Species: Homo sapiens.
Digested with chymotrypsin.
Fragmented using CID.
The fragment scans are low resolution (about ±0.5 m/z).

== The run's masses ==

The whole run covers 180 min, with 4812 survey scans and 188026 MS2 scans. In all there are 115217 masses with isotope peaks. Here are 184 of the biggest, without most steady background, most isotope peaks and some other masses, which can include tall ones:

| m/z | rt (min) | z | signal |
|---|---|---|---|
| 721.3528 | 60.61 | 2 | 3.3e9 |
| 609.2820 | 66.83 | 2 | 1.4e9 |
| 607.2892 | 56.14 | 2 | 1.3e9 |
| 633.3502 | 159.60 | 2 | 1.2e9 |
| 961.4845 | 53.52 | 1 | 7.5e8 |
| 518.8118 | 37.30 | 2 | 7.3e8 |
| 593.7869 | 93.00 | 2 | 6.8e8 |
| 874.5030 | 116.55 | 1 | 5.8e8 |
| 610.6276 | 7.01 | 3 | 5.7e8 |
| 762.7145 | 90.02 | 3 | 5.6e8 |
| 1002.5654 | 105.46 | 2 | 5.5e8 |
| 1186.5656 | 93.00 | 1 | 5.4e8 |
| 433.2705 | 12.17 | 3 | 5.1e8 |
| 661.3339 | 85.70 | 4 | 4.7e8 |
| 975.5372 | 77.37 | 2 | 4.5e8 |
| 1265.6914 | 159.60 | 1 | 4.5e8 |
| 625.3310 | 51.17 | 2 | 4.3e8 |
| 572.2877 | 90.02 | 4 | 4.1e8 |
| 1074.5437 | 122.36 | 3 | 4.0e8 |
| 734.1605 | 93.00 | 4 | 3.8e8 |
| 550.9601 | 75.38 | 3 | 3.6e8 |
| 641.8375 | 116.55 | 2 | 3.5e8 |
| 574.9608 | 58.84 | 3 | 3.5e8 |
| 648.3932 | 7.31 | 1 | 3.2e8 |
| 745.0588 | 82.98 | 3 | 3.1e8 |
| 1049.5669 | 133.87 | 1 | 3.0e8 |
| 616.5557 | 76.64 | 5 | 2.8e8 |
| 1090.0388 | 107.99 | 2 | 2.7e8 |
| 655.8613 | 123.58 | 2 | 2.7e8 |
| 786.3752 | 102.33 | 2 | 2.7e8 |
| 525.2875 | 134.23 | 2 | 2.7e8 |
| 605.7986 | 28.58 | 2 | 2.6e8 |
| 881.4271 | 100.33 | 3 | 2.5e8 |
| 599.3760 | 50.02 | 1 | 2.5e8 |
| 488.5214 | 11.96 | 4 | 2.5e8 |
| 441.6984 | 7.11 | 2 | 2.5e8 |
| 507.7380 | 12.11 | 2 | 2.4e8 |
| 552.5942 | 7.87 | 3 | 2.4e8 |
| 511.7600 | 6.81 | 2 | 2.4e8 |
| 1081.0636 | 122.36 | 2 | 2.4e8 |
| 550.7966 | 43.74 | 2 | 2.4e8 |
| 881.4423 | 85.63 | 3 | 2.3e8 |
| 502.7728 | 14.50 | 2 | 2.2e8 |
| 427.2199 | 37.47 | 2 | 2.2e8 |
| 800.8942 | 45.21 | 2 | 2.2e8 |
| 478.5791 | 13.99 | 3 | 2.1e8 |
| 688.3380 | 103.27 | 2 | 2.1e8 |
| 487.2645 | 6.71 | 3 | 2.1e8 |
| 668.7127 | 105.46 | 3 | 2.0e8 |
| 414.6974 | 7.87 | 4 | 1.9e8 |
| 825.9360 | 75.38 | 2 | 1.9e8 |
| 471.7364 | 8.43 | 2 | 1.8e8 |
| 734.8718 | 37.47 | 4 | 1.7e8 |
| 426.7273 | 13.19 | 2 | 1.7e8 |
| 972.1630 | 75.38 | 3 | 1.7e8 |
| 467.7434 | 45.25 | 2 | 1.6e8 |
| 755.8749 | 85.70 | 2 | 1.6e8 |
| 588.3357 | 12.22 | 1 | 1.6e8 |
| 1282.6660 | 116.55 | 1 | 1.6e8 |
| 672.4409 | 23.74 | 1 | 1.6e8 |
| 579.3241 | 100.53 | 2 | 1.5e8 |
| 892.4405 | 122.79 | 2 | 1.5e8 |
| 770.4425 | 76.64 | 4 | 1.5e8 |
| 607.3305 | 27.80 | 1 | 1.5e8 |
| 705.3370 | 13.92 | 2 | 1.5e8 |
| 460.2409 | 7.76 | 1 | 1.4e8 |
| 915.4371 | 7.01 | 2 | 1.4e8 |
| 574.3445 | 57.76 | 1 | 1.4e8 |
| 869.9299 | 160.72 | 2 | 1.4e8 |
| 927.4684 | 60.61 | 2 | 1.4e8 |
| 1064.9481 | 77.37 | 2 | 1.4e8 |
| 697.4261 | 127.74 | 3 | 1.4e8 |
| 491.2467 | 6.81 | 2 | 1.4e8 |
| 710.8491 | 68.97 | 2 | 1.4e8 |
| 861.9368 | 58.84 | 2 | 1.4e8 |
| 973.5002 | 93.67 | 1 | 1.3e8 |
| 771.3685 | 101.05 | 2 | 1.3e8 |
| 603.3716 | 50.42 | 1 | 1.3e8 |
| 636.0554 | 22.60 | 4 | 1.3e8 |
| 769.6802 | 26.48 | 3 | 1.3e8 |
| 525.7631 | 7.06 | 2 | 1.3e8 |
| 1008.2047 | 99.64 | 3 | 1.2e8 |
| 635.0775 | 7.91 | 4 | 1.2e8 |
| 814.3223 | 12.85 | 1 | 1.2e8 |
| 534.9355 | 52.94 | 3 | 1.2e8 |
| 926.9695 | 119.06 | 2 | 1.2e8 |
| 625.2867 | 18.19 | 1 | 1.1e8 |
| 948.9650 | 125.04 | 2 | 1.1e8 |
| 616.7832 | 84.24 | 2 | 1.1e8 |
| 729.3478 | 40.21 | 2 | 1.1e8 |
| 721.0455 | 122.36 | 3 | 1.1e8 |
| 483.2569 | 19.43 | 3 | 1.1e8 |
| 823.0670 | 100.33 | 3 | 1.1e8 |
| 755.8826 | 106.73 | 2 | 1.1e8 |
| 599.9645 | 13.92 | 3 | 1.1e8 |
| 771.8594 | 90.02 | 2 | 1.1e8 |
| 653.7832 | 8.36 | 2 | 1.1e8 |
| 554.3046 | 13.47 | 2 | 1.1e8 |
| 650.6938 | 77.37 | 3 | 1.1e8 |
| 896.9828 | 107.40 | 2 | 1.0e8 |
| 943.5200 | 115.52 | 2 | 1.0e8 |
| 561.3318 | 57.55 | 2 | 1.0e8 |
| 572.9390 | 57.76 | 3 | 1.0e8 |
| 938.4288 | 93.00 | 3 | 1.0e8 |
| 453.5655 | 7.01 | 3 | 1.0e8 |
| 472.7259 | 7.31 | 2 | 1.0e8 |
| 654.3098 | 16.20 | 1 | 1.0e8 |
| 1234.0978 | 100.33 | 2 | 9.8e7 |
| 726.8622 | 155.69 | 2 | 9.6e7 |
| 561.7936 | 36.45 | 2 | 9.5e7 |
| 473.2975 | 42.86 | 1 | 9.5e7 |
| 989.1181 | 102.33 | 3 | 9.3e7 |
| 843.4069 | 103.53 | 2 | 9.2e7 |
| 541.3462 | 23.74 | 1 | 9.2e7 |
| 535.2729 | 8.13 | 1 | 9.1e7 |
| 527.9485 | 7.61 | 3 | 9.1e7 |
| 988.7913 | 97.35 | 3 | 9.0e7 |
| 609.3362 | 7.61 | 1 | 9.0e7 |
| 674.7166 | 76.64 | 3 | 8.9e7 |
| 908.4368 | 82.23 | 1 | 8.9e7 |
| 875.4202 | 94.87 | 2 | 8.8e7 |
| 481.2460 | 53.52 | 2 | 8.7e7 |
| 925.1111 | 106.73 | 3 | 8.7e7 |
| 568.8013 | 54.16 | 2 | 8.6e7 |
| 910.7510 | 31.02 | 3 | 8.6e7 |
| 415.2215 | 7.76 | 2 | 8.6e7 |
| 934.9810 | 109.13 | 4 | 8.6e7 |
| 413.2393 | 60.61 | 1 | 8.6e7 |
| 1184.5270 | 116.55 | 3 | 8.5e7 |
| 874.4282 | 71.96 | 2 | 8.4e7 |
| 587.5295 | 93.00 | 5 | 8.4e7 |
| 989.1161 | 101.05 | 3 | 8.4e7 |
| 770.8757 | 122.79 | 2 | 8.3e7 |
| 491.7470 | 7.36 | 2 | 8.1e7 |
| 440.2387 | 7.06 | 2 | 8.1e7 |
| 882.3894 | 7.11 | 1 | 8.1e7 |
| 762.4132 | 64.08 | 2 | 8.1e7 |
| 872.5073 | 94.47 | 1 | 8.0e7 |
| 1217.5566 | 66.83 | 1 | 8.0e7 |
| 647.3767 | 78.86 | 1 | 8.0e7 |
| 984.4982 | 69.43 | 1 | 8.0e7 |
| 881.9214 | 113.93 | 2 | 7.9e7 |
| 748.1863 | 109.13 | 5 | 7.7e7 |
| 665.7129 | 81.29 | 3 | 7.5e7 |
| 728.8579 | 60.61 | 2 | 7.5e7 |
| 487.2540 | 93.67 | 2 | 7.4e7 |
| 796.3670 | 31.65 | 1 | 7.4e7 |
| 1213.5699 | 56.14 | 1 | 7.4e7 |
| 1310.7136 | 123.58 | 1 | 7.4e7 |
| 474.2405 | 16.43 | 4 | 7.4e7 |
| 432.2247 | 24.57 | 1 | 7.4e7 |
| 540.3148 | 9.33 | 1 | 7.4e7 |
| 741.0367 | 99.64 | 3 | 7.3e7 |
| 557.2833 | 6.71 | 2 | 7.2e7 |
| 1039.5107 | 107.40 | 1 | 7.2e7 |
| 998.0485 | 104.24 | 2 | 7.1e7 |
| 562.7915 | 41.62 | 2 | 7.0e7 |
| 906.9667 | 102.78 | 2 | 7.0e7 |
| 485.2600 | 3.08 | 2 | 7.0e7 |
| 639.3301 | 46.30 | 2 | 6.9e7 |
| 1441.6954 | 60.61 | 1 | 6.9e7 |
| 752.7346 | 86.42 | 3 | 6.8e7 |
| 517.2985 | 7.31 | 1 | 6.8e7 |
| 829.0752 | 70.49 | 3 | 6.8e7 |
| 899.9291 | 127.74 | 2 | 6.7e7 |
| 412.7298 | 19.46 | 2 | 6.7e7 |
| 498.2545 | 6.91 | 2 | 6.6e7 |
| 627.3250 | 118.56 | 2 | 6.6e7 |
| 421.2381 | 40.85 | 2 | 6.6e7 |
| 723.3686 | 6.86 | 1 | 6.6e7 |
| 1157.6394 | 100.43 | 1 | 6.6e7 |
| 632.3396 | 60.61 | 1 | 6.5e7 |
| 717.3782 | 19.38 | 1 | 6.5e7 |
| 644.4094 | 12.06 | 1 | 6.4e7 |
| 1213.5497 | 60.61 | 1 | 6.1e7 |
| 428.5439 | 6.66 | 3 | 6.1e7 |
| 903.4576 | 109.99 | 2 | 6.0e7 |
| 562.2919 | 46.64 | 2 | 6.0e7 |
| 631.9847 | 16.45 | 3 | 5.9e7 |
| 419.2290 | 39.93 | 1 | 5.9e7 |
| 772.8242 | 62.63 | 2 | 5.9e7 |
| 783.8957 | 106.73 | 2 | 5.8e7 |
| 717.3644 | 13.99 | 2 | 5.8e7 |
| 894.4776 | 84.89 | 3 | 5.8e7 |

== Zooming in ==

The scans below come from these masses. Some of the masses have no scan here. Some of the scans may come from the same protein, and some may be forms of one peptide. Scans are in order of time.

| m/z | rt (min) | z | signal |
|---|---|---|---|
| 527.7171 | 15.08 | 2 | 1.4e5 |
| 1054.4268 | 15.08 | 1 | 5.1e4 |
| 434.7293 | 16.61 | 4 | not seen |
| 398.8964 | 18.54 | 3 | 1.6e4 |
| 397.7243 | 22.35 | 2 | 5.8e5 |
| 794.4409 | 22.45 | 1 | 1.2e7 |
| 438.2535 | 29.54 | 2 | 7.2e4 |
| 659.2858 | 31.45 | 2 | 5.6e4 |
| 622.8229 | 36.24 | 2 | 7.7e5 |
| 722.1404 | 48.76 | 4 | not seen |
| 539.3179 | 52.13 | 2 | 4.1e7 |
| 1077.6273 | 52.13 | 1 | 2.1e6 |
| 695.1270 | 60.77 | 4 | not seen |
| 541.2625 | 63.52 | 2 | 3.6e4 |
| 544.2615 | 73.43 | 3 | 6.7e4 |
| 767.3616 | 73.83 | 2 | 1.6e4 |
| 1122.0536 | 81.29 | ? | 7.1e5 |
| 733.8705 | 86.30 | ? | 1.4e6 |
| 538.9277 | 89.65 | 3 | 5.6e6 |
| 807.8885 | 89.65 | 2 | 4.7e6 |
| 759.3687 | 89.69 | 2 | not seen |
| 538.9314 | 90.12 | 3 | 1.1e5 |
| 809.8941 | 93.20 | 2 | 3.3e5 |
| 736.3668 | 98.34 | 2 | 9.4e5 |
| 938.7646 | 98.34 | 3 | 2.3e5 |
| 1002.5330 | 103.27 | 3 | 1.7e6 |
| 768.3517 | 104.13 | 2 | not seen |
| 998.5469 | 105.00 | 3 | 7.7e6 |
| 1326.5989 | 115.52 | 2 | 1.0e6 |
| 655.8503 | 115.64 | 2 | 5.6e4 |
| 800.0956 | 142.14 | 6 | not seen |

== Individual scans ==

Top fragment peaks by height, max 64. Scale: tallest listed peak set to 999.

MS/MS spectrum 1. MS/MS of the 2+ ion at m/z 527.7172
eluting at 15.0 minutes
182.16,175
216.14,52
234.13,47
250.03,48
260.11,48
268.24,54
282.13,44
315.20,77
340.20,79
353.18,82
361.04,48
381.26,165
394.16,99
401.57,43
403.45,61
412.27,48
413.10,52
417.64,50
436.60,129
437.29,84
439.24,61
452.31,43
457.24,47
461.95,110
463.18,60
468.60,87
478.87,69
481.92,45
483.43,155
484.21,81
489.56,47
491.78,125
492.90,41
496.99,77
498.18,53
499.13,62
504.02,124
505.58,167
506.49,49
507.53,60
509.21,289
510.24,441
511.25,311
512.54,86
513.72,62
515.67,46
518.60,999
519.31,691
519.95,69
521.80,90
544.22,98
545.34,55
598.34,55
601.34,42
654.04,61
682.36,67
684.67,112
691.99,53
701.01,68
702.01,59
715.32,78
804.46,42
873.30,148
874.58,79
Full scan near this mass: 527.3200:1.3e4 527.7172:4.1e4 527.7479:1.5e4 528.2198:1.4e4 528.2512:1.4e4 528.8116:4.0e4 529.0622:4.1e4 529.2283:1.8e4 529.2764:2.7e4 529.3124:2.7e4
Ions assigned: 182.16 = y1 | 315.20 = a3 | 340.20 = y3 | 437.29 = y4-17 | 439.24 = b4-18 | 457.24 = b4 | 511.25 = y5 | 518.60 = p-18^2 | 544.22 = b5 | 598.34 = y6 | 601.34 = b6 | 715.32 = b7 | 873.30 = b9
Best match: MNPNSGNTGY - 85% / anything else - 15%

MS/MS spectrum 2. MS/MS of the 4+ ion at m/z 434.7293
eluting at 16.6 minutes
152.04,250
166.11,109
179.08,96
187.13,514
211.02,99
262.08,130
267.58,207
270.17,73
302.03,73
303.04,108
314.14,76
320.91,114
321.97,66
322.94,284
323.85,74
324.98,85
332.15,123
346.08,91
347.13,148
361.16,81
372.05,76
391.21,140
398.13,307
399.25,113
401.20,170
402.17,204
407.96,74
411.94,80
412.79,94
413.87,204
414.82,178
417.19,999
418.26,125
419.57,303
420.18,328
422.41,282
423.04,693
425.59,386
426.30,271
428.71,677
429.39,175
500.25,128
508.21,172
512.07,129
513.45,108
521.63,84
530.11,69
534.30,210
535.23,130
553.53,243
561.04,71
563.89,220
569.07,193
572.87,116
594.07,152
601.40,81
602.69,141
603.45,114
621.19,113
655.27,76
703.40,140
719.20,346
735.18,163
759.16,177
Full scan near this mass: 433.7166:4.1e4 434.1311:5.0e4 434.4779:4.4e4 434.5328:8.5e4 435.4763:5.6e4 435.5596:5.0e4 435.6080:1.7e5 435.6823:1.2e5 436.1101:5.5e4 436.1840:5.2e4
Ions assigned: 314.14 = y3-18 | 332.15 = y3 | 401.20 = y4-18 | 534.30 = y5 | 621.19 = y6 | 719.20 = y13^2
Best match: LGQMTVRDITSDSLSL - 98%

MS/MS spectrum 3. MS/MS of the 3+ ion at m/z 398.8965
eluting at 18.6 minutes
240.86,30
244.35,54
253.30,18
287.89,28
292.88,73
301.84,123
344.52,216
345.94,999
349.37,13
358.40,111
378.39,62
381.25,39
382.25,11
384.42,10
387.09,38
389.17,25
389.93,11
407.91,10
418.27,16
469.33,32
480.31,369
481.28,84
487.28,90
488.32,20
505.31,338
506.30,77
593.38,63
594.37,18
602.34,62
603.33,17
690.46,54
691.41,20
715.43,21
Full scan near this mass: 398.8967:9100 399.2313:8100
Ions assigned: 240.86 = y4^2 | 244.35 = b5-18^2 | 301.84 = b6^2 | 345.94 = y6^2 | 358.40 = b7^2 | 381.25 = y3 | 382.25 = y3 M+1 | 389.17 = y7^2 | 418.27 = b4 | 480.31 = y4 | 481.28 = y4 M+1 | 487.28 = b5-18 | 488.32 = b5-18 M+1 | 505.31 = b5 | 593.38 = y5 | 594.37 = y5 M+1 | 602.34 = b6 | 603.33 = b6 M+1 | 690.46 = y6 | 691.41 = y6 M+1 | 715.43 = b7
Best match: KTSTSPIVKSF - 99%

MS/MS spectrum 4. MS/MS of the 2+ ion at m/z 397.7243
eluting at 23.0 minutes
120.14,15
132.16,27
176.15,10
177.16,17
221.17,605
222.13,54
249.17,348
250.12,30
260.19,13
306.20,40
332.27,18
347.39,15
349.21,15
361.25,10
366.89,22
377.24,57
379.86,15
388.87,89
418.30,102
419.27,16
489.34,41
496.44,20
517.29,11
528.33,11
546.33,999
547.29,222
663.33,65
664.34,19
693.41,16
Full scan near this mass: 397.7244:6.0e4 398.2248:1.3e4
Ions assigned: 120.14 = immonium F | 132.16 = y1 | 221.17 = a2 | 249.17 = b2 | 260.19 = y2 | 306.20 = b3 | 361.25 = y3 | 377.24 = b4 | 388.87 = p-18^2 | 418.30 = y4 | 419.27 = y4 M+1 | 489.34 = y5 | 546.33 = y6 | 547.29 = y6 M+1 | 663.33 = b7 | 664.34 = b7 M+1
Best match: TFGAGTKL - 99%

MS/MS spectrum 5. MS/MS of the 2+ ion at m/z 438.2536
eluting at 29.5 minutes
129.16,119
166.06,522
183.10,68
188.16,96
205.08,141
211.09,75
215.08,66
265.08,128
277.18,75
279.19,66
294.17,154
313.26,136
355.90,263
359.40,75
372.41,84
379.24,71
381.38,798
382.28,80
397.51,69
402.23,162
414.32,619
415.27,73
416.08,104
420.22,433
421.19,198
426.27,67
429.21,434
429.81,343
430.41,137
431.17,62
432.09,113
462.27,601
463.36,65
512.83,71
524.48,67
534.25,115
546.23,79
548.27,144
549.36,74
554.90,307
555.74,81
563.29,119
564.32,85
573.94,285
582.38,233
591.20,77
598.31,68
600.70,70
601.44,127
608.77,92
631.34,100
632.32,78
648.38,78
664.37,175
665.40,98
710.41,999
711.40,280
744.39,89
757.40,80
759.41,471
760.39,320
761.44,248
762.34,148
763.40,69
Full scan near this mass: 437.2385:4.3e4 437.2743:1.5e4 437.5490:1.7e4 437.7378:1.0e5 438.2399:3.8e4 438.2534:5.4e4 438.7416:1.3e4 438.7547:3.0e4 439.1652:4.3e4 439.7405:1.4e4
Ions assigned: 166.06 = y1 | 277.18 = y2-17 | 294.17 = y2 | 313.26 = b3 | 355.90 = b7^2 | 414.32 = b4 | 415.27 = b4 M+1 | 429.21 = p-18^2 | 462.27 = y4 | 463.36 = y4 M+1 | 546.23 = y5-17 | 563.29 = y5 | 582.38 = b6 | 710.41 = b7 | 711.40 = b7 M+1
Best match: KLATPAQF - 98%

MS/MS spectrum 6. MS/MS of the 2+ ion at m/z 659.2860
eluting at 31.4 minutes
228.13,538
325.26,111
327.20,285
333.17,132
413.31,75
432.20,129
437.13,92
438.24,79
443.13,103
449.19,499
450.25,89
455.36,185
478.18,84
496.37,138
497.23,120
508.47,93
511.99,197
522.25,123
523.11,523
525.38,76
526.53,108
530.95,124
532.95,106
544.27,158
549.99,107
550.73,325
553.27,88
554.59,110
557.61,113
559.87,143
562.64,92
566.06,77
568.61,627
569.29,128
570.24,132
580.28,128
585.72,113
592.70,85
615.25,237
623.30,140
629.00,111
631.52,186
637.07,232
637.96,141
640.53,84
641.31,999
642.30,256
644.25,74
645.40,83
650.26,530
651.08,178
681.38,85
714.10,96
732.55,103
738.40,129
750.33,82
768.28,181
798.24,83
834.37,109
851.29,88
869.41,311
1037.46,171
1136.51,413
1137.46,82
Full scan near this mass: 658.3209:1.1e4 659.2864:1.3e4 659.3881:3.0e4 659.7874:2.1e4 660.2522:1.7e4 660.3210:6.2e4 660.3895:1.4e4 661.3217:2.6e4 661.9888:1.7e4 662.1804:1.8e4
Ions assigned: 333.17 = b4 | 449.19 = y4 | 450.25 = y4 M+1 | 580.28 = b6 | 650.26 = p-18^2 | 681.38 = b7 | 738.40 = y7 | 750.33 = b8-18 | 768.28 = b8 | 851.29 = b9-18 | 869.41 = b9 | 1037.46 = b11 | 1136.51 = b12 | 1137.46 = b12 M+1
Best match: GSSTC[Carbamidomethyl]STSTPAVY - 99%

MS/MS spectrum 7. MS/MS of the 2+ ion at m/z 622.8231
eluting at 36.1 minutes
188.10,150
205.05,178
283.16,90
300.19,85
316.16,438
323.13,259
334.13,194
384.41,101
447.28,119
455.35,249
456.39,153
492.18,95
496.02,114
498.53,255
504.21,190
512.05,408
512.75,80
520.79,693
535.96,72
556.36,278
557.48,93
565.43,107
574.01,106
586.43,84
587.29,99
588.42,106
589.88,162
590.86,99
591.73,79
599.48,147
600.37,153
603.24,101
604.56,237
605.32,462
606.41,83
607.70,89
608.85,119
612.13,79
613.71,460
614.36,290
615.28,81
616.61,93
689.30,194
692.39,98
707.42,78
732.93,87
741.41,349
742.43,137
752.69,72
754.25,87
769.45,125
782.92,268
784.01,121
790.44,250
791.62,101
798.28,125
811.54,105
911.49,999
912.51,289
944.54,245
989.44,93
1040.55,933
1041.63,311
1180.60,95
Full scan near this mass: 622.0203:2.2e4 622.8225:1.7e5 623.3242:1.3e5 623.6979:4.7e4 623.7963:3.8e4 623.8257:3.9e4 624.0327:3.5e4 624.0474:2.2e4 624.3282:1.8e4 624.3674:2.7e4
Ions assigned: 205.05 = y1 | 316.16 = y2-18 | 334.13 = y2 | 447.28 = y3 | 455.35 = b4 | 504.21 = y4 | 520.79 = b10^2 | 556.36 = b5 | 557.48 = b5 M+1 | 613.71 = p-18^2 | 689.30 = y6 | 741.41 = b7 | 742.43 = b7 M+1 | 790.44 = y7 | 791.62 = y7 M+1 | 798.28 = b8 | 911.49 = b9 | 912.51 = b9 M+1 | 989.44 = y9 | 1040.55 = b10 | 1041.63 = b10 M+1
Best match: VRQATGQGLEW - 99%

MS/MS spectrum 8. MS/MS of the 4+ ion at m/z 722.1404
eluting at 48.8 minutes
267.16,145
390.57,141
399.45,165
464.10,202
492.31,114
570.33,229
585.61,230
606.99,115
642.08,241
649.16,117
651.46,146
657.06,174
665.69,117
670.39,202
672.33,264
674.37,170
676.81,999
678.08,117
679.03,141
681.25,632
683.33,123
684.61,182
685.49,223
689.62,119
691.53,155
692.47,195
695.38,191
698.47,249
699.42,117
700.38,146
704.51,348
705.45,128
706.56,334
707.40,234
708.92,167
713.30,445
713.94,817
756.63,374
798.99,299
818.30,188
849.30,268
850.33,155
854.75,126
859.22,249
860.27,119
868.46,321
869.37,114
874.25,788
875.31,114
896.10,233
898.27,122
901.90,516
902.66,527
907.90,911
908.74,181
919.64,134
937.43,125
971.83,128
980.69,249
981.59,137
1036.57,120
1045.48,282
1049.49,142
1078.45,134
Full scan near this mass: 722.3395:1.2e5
Ions assigned: 267.16 = y2 | 399.45 = b7^2 | 492.31 = y5 | 570.33 = b5 | 585.61 = b11^2 | 642.08 = b12^2 | 692.47 = b13^2 | 698.47 = b6 | 699.42 = b6 M+1 | 756.63 = b14^2 | 849.30 = y9 | 850.33 = y9 M+1 | 854.75 = b16^2 | 859.22 = y17^2 | 874.25 = b26^3 | 937.43 = y19^2 | 980.69 = y20^2 | 1049.49 = y11
Best match: LRDGQKVESGVLTKPVEAETKGAGPATF - 99%

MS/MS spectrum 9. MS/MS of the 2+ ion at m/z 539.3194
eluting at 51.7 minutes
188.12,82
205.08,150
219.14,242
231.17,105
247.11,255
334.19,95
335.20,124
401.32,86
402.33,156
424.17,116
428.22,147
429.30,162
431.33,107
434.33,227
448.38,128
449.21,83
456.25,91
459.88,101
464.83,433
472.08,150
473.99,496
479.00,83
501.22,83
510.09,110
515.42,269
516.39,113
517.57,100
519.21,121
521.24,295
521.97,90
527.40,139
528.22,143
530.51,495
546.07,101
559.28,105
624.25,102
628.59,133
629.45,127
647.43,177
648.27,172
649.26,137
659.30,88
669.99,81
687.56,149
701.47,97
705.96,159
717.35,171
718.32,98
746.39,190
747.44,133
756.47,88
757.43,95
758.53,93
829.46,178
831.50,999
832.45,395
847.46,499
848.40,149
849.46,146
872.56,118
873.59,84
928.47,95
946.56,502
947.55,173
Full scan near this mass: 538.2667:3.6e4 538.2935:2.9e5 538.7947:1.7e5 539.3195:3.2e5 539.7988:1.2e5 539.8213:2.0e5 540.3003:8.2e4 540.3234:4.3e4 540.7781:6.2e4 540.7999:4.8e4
Ions assigned: 219.14 = a2 | 231.17 = y2 | 247.11 = b2 | 431.33 = y4 | 473.99 = b10^2 | 501.22 = b6-18 | 519.21 = b6 | 530.51 = p-18^2 | 559.28 = y5 | 647.43 = b7 | 717.35 = y7 | 718.32 = y7 M+1 | 746.39 = b8 | 756.47 = y8-18 | 757.43 = y8-17 | 829.46 = b9-18 | 831.50 = y9 | 832.45 = y9 M+1 | 847.46 = b9 | 848.40 = b9 M+1 | 928.47 = b10-18 | 946.56 = b10 | 947.55 = b10 M+1
Best match: VFGGGTKVTVL - 99%

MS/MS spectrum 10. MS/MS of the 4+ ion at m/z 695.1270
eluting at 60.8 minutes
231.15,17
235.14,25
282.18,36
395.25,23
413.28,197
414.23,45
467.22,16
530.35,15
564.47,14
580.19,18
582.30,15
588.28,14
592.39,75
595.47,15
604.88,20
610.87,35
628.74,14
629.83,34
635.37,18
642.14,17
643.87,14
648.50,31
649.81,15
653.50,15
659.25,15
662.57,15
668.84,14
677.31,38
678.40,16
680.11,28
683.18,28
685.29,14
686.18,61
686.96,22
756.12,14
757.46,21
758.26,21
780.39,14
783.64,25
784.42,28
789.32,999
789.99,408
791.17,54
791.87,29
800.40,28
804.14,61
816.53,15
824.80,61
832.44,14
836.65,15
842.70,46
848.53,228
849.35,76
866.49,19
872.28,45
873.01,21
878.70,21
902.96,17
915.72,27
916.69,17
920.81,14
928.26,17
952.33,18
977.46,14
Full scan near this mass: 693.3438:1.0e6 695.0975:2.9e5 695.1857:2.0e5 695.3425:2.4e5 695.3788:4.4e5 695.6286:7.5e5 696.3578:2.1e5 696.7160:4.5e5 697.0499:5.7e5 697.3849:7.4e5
Ions assigned: 677.31 = b5 | 678.40 = b5 M+1 | 789.32 = y8 | 872.28 = y9-18
Best match: RYFPIIDDLKNQIIASTTSNANAVL - 85% / anything else - 15%

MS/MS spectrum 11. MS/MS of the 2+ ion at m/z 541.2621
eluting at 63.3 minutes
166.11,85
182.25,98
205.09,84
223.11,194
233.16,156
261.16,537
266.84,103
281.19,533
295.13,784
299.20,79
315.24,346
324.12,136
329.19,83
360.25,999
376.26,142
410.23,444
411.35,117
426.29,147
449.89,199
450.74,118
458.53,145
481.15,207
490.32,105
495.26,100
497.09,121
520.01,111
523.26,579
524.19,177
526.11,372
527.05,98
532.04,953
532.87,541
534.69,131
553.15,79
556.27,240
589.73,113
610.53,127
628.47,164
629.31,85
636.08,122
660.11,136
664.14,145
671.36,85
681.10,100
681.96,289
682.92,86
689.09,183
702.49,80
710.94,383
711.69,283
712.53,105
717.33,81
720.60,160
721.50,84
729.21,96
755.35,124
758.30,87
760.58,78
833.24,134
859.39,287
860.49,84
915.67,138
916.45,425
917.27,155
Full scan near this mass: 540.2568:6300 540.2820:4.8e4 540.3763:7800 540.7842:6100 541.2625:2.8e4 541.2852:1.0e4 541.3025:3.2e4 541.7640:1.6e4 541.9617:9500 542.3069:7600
Ions assigned: 166.11 = y1 | 205.09 = y2-18 | 223.11 = y2 | 315.24 = b3 | 324.12 = y3 | 410.23 = b4-18 | 411.35 = b4-18 M+1 | 526.11 = y5 | 527.05 = y5 M+1 | 532.04 = p-18^2 | 556.27 = b5 | 671.36 = b6 | 758.30 = b7 | 859.39 = b8 | 860.49 = b8 M+1 | 916.45 = b9 | 917.27 = b9 M+1
Best match: QVSLQDSTGF - 99%

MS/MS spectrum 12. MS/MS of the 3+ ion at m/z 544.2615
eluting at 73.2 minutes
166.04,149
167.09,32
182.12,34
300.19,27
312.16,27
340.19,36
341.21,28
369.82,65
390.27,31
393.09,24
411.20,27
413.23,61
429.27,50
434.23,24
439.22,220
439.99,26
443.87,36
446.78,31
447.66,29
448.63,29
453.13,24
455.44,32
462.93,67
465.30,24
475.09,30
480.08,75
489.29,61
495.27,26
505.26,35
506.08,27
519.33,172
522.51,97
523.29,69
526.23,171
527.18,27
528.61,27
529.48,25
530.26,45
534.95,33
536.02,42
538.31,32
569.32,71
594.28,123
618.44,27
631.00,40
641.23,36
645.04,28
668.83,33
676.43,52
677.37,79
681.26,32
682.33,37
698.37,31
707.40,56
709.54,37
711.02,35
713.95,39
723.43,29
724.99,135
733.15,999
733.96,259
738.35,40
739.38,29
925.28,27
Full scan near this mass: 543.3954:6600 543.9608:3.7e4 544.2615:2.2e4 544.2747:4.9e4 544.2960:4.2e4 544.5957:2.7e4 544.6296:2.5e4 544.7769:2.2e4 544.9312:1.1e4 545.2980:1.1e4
Ions assigned: 166.04 = y1 | 340.19 = b3-18 | 495.27 = b4 | 519.33 = b8^2 | 594.28 = y5 | 668.83 = b11^2 | 707.40 = y6 | 733.15 = b12^2 | 738.35 = b6
Best match: PIM[Oxidation]HQDWLNGKEF - 98%

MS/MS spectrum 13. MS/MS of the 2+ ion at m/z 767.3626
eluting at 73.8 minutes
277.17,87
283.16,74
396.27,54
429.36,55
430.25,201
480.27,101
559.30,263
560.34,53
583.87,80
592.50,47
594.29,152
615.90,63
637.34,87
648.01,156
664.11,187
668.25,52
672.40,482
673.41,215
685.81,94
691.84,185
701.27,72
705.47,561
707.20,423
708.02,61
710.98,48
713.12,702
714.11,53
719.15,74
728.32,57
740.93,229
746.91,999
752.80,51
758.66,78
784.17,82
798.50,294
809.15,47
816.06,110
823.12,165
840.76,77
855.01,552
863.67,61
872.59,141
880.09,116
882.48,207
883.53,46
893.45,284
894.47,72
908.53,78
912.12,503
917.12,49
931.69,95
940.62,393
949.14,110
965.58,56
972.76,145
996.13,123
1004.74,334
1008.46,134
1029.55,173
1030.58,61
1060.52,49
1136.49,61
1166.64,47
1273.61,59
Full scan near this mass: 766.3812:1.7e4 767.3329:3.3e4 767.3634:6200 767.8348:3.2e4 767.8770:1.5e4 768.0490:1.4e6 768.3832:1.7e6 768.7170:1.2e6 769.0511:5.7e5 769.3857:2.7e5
Ions assigned: 277.17 = y2-18 | 480.27 = y4 | 594.29 = y5 | 637.34 = y10^2 | 707.20 = y6 | 708.02 = y6 M+1 | 710.98 = y11^2 | 893.45 = y7 | 894.47 = y7 M+1 | 940.62 = b7 | 1008.46 = y8 | 1136.49 = y9 | 1273.61 = y10
Best match: IM[Oxidation]HQDWLNGKEF - 99%

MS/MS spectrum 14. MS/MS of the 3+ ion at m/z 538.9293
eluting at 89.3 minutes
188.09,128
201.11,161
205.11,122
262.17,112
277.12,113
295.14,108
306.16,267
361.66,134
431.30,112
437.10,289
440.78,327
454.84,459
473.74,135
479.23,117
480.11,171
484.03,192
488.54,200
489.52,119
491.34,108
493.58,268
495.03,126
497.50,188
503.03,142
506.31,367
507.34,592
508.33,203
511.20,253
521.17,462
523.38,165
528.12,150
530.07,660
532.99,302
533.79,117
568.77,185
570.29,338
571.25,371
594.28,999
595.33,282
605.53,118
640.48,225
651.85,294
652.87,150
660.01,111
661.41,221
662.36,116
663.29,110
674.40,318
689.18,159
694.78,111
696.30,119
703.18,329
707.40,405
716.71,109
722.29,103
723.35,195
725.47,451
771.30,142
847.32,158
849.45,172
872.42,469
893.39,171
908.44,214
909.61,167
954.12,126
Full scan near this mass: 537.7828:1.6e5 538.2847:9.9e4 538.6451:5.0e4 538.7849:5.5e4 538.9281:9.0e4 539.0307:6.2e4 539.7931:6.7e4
Compared with scan 12, this peptide measures about 16.00 Da lighter. Shared peaks include that scan's y5 and y6. Shifted by that mass, divided by the ion's charge: scan 12's b4 to 479.23, b6 to 722.29, b8^2 to 511.20, b12^2 to 725.47.
Ions assigned: 277.12 = y2-18 | 295.14 = y2 | 361.66 = b6^2 | 454.84 = b7^2 | 479.23 = b4 | 480.11 = y4 | 511.20 = b8^2 | 532.99 = p-18^3 | 568.77 = y9^2 or b9^2 | 594.28 = y5 | 595.33 = y5 M+1 | 703.18 = y11^2 | 707.40 = y6 | 722.29 = b6 | 725.47 = b12^2 | 893.39 = y7 | 908.44 = b7
Best match: PIMHQDWLNGKEF - 99%

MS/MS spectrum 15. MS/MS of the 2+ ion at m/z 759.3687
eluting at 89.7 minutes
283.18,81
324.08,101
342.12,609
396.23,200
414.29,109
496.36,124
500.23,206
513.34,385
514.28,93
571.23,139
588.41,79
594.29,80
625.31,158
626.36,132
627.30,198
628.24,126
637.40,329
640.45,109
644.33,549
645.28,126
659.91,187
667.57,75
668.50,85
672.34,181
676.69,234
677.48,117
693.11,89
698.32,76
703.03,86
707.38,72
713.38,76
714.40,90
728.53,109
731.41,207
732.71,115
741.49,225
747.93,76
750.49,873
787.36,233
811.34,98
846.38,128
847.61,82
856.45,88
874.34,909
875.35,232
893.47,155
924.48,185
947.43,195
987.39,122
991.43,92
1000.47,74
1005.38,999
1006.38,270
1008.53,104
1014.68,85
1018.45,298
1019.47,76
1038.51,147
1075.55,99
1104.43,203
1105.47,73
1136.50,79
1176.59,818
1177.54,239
Relative to scan 13, the neutral mass is about 15.99 Da lighter. Recurring here: scan 13's y5, y6, y7, y8, y9 and y10^2. Shifted by that mass, divided by the ion's charge: that scan's b7 to 924.48, y11^2 to 703.03.
Ions assigned: 594.29 = y5 | 625.31 = b5 | 637.40 = y10^2 | 703.03 = y11^2 | 707.38 = y6 | 750.49 = p-18^2 | 811.34 = b6 | 893.47 = y7 | 924.48 = b7 | 991.43 = y8-17 | 1008.53 = y8 | 1038.51 = b8 | 1136.50 = y9
Best match: IMHQDWLNGKEF - 90%

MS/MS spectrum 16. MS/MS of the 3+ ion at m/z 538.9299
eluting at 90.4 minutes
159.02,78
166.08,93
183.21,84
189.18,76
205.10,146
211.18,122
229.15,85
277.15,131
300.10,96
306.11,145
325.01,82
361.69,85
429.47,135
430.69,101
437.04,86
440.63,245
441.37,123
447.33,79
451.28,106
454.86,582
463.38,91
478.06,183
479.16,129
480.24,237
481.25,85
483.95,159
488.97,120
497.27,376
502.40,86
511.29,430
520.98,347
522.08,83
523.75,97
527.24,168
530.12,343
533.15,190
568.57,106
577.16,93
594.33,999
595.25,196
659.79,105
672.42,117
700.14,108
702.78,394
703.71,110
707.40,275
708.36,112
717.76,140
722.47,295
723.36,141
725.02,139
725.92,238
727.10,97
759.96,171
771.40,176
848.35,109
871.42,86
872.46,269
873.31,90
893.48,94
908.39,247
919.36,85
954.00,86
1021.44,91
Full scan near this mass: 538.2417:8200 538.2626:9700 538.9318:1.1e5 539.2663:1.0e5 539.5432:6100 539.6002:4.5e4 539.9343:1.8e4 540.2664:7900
The same precursor as scan 14. Shared peaks include scan 14's b7, b7^2, b8^2, y4, y5, y6, y7 and y11^2.
Ions assigned: 159.02 = immonium W | 166.08 = y1 | 183.21 = a2 | 211.18 = b2 | 277.15 = y2-18 | 361.69 = b6^2 | 447.33 = y7^2 | 451.28 = a4 | 454.86 = b7^2 | 480.24 = y4 | 481.25 = y4 M+1 | 502.40 = b8-18^2 | 511.29 = b8^2 | 533.15 = p-18^3 | 568.57 = b9^2 or y9^2 | 594.33 = y5 | 595.25 = y5 M+1 | 702.78 = y11^2 | 707.40 = y6 | 708.36 = y6 M+1 | 893.48 = y7 | 908.39 = b7 | 1021.44 = b8
Best match: PIMHQDWLNGKEF - 99%

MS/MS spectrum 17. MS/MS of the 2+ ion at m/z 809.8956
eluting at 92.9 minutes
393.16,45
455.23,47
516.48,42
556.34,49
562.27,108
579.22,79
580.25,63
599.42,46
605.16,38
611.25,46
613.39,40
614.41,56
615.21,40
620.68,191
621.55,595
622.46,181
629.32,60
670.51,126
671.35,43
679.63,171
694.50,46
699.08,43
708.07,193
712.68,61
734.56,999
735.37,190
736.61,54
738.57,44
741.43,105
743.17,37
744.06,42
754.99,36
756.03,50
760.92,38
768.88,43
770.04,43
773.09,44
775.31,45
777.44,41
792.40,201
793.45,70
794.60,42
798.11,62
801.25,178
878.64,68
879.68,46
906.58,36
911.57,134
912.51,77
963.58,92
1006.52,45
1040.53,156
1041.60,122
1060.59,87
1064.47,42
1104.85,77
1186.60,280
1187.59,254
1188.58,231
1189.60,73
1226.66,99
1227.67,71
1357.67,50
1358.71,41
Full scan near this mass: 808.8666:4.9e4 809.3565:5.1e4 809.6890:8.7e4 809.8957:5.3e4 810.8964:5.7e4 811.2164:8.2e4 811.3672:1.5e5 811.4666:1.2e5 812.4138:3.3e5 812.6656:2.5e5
Relative to scan 7, the neutral mass is about 374.14 Da heavier. Recurring here: scan 7's b4, b5, b7, b9 and b10. Moved by the same mass, divided by the ion's charge: that scan's b10^2 to 708.07 (b13^2 here), y1 to 579.22 (y4 here).
Ions assigned: 393.16 = y3 | 455.23 = b4 | 556.34 = b5 | 579.22 = y4 | 613.39 = b6 | 670.51 = b12-18^2 | 679.63 = b12^2 | 708.07 = b13^2 | 741.43 = b7 | 911.57 = b9 | 912.51 = b9 M+1 | 1006.52 = y8 | 1040.53 = b10 | 1041.60 = b10 M+1 | 1226.66 = b11 | 1227.67 = b11 M+1 | 1357.67 = b12 | 1358.71 = b12 M+1
Best match: VRQATGQGLEWMGW - 99%

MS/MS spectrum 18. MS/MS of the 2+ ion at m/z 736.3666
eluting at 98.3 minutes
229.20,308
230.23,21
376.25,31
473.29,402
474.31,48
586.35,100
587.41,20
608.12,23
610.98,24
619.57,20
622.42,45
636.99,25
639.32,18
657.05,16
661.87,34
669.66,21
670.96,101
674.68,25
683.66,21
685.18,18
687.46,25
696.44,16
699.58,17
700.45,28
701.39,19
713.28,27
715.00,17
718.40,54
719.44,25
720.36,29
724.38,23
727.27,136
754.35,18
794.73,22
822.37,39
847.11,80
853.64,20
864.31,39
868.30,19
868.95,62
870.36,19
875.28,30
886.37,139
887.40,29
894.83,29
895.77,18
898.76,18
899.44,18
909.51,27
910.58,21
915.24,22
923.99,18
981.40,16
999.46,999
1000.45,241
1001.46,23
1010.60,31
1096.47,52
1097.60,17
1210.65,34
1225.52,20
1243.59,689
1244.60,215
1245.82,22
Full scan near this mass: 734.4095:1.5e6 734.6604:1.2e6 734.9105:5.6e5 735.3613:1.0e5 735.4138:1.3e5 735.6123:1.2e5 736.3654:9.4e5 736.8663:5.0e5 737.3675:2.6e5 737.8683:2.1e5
Ions assigned: 229.20 = y2 | 376.25 = y3 | 473.29 = y4 | 474.31 = y4 M+1 | 586.35 = y5 | 587.41 = y5 M+1 | 670.96 = b12^2 | 700.45 = b6 | 727.27 = p-18^2 | 886.37 = b8 | 887.40 = b8 M+1 | 909.51 = y8 | 999.46 = b9 | 1000.45 = b9 M+1 | 1010.60 = y9 | 1096.47 = b10 | 1097.60 = b10 M+1 | 1210.65 = y11 | 1225.52 = b11-18 | 1243.59 = b11 | 1244.60 = b11 M+1
Best match: TC[Carbamidomethyl]TVTHADLPFPL - 99%

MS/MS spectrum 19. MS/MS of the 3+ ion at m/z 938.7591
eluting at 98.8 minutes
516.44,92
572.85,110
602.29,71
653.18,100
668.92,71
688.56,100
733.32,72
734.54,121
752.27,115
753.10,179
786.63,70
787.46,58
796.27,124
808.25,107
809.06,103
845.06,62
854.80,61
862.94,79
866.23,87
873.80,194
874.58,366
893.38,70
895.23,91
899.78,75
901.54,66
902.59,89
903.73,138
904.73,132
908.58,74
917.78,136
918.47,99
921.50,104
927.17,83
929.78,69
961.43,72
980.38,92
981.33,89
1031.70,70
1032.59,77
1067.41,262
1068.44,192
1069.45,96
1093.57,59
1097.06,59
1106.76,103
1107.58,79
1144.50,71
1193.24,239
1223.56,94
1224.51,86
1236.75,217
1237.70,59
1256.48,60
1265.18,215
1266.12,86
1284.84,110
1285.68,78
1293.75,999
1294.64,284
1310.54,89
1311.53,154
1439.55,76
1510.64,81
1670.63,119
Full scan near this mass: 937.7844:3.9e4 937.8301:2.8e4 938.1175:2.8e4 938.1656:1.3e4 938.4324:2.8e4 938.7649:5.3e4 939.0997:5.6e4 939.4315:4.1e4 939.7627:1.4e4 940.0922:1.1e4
Ions assigned: 602.29 = y7 | 653.18 = b11^2 | 733.32 = y8 | 753.10 = b14^2 | 796.27 = b15^2 | 874.58 = b17^2 | 893.38 = y9 | 901.54 = b8 | 917.78 = b18^2 | 961.43 = b19^2 | 980.38 = y10 | 1032.59 = b9 | 1067.41 = y11 | 1068.44 = y11 M+1 | 1193.24 = b23^2 | 1223.56 = y13 | 1224.51 = y13 M+1 | 1236.75 = b24^2 | 1265.18 = b25^2 | 1293.75 = b26^2 | 1310.54 = y14
Best match: WGSRVTDVMIC[Carbamidomethyl]AGASGVSSC[Carbamidomethyl]MGDSGGPL - 90%

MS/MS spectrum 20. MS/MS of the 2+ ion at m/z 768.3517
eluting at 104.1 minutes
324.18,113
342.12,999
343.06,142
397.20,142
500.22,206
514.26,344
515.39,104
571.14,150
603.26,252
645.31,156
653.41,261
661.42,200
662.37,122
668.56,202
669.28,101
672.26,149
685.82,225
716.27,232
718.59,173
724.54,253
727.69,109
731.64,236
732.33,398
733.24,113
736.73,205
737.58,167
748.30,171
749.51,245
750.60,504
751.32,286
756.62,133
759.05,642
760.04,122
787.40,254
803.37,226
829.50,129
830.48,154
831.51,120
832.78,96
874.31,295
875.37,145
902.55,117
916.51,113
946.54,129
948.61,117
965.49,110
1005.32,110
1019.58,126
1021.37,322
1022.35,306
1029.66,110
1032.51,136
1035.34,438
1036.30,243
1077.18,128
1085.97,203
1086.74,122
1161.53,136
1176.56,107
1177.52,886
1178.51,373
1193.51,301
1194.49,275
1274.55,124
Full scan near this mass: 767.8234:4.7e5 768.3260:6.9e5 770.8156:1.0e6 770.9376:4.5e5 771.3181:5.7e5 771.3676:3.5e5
Ions assigned: 342.12 = y3-18 | 603.26 = y5 | 716.27 = y6 | 732.33 = b6-17 | 733.24 = b6-17 M+1 | 749.51 = b6 | 759.05 = p-18^2 | 787.40 = y7 | 803.37 = b7-17 | 916.51 = b8-17 | 1032.51 = y9 | 1161.53 = y10 | 1176.56 = b10 | 1274.55 = y11
Best match: NFLENMALENHGF - 99%

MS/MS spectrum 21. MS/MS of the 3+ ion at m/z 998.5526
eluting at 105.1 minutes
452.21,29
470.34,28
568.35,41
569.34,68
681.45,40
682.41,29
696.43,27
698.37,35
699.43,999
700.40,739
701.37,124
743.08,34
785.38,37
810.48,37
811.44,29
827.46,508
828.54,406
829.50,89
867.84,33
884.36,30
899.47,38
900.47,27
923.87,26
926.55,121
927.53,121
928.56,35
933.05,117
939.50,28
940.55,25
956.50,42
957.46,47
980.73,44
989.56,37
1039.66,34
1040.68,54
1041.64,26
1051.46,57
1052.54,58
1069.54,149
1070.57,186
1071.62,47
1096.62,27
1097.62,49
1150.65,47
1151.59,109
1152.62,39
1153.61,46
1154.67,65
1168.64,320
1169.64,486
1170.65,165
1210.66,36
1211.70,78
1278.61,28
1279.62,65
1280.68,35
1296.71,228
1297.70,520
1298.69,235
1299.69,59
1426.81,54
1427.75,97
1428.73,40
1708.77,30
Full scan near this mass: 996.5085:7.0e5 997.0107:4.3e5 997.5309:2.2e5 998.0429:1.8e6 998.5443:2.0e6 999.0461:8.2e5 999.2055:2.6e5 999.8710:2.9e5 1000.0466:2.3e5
Ions assigned: no ion series assigned
Best match: not identified

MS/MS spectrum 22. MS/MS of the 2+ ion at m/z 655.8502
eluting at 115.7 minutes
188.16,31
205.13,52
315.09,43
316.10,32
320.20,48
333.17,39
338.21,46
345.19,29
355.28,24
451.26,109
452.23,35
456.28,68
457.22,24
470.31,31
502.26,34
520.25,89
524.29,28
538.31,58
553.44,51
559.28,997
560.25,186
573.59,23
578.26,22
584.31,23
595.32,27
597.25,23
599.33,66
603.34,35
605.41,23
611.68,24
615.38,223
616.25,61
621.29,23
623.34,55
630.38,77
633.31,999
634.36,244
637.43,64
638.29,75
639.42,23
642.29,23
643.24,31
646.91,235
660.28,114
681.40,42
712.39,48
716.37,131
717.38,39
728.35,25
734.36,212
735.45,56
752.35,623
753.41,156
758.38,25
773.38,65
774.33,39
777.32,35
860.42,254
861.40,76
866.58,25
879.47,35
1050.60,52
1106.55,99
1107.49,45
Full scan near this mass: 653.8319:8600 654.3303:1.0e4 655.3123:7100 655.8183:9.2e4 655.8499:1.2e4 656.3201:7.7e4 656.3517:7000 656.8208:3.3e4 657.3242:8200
Ions assigned: 205.13 = y1 | 456.28 = y3-18 | 578.26 = b5-17 | 595.32 = b5 | 603.34 = y4 | 646.91 = p-18^2 | 716.37 = y5 | 717.38 = y5 M+1 | 879.47 = y6 | 1050.60 = y8 | 1106.55 = b9 | 1107.49 = b9 M+1
Best match: IFGNYIERLW - 90%

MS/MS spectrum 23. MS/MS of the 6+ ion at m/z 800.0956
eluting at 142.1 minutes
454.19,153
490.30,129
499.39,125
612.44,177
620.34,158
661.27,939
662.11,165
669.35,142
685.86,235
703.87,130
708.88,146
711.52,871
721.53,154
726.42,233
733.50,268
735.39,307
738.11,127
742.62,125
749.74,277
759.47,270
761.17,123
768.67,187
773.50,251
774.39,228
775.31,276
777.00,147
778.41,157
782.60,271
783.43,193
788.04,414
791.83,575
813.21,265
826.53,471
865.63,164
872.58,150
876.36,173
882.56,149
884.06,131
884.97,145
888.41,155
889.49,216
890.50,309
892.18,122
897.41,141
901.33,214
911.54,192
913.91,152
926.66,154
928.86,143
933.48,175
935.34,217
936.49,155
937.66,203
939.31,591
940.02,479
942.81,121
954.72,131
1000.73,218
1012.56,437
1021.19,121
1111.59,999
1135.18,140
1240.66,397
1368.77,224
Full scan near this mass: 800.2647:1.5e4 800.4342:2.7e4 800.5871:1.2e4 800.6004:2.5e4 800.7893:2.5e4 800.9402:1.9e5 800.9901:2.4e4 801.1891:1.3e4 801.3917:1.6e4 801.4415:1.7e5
Ions assigned: no ion series assigned
Best match: none found

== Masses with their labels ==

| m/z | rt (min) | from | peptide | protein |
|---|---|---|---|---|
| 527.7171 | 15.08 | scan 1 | MNPNSGNTGY | IGHV1-8 |
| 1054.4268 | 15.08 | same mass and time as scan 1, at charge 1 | MNPNSGNTGY | IGHV1-8 |
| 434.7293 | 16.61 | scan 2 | LGQMTVRDITSDSLSL | TNXB |
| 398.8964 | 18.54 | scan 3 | KTSTSPIVKSF | - |
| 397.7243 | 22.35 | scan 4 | TFGAGTKL | - |
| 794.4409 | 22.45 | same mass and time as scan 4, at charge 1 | TFGAGTKL | - |
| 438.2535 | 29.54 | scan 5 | KLATPAQF | Chymotrypsinogen B (P00767) of Bos taurus, a contaminant |
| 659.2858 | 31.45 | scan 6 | GSSTC[Carbamidomethyl]STSTPAVY | Chymotrypsinogen B (P00767) of Bos taurus, a contaminant |
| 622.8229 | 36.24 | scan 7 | VRQATGQGLEW | IGHV1-8 |
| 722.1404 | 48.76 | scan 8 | LRDGQKVESGVLTKPVEAETKGAGPATF | - |
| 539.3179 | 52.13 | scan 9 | VFGGGTKVTVL | - |
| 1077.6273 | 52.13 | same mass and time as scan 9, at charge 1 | VFGGGTKVTVL | - |
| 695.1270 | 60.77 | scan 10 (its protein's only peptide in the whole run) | RYFPIIDDLKNQIIASTTSNANAVL | KRT25 (or a close relative), a contaminant (rests on one peptide) |
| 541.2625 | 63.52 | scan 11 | QVSLQDSTGF | Chymotrypsinogen B (P00767) of Bos taurus, a contaminant |
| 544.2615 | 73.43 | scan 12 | PIM[Oxidation]HQDWLNGKEF | - |
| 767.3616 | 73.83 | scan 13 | IM[Oxidation]HQDWLNGKEF | - |
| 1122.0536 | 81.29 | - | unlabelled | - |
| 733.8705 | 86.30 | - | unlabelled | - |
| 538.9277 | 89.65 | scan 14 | PIMHQDWLNGKEF | - |
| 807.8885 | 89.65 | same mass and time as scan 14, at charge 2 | PIMHQDWLNGKEF | - |
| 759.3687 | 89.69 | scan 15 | IMHQDWLNGKEF | - |
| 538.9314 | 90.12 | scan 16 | PIMHQDWLNGKEF | - |
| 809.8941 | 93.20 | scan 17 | VRQATGQGLEWMGW | IGHV1-8 |
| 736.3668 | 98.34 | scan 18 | TC[Carbamidomethyl]TVTHADLPFPL | - |
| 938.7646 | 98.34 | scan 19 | WGSRVTDVMIC[Carbamidomethyl]AGASGVSSC[Carbamidomethyl]MGDSGGPL | Chymotrypsinogen B (P00767) of Bos taurus, a contaminant |
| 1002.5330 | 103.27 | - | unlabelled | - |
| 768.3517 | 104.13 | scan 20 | NFLENMALENHGF | ITIH3 |
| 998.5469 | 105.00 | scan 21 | unlabelled | - |
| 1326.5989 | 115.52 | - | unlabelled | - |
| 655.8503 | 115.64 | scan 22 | IFGNYIERLW | ITIH3 |
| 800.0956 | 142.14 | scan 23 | unlabelled | - |

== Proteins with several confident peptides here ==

- Scans 1, 7 and 17: 3 peptides of Immunoglobulin heavy variable 1-8 (IGHV1-8, P0DP01). These scans cover residues 56-79 of its 117 residues.
- Scans 5, 6, 11 and 19: 4 peptides of Chymotrypsinogen B (P00767, Bos taurus), a common contaminant. These scans cover residues 30-39, 107-114, 172-199 and 216-228 of its 245 residues.
- Scans 20 and 22: 2 peptides of Inter-alpha-trypsin inhibitor heavy chain H3 (ITIH3, Q06033). These scans cover residues 434-446 and 549-558 of its 890 residues.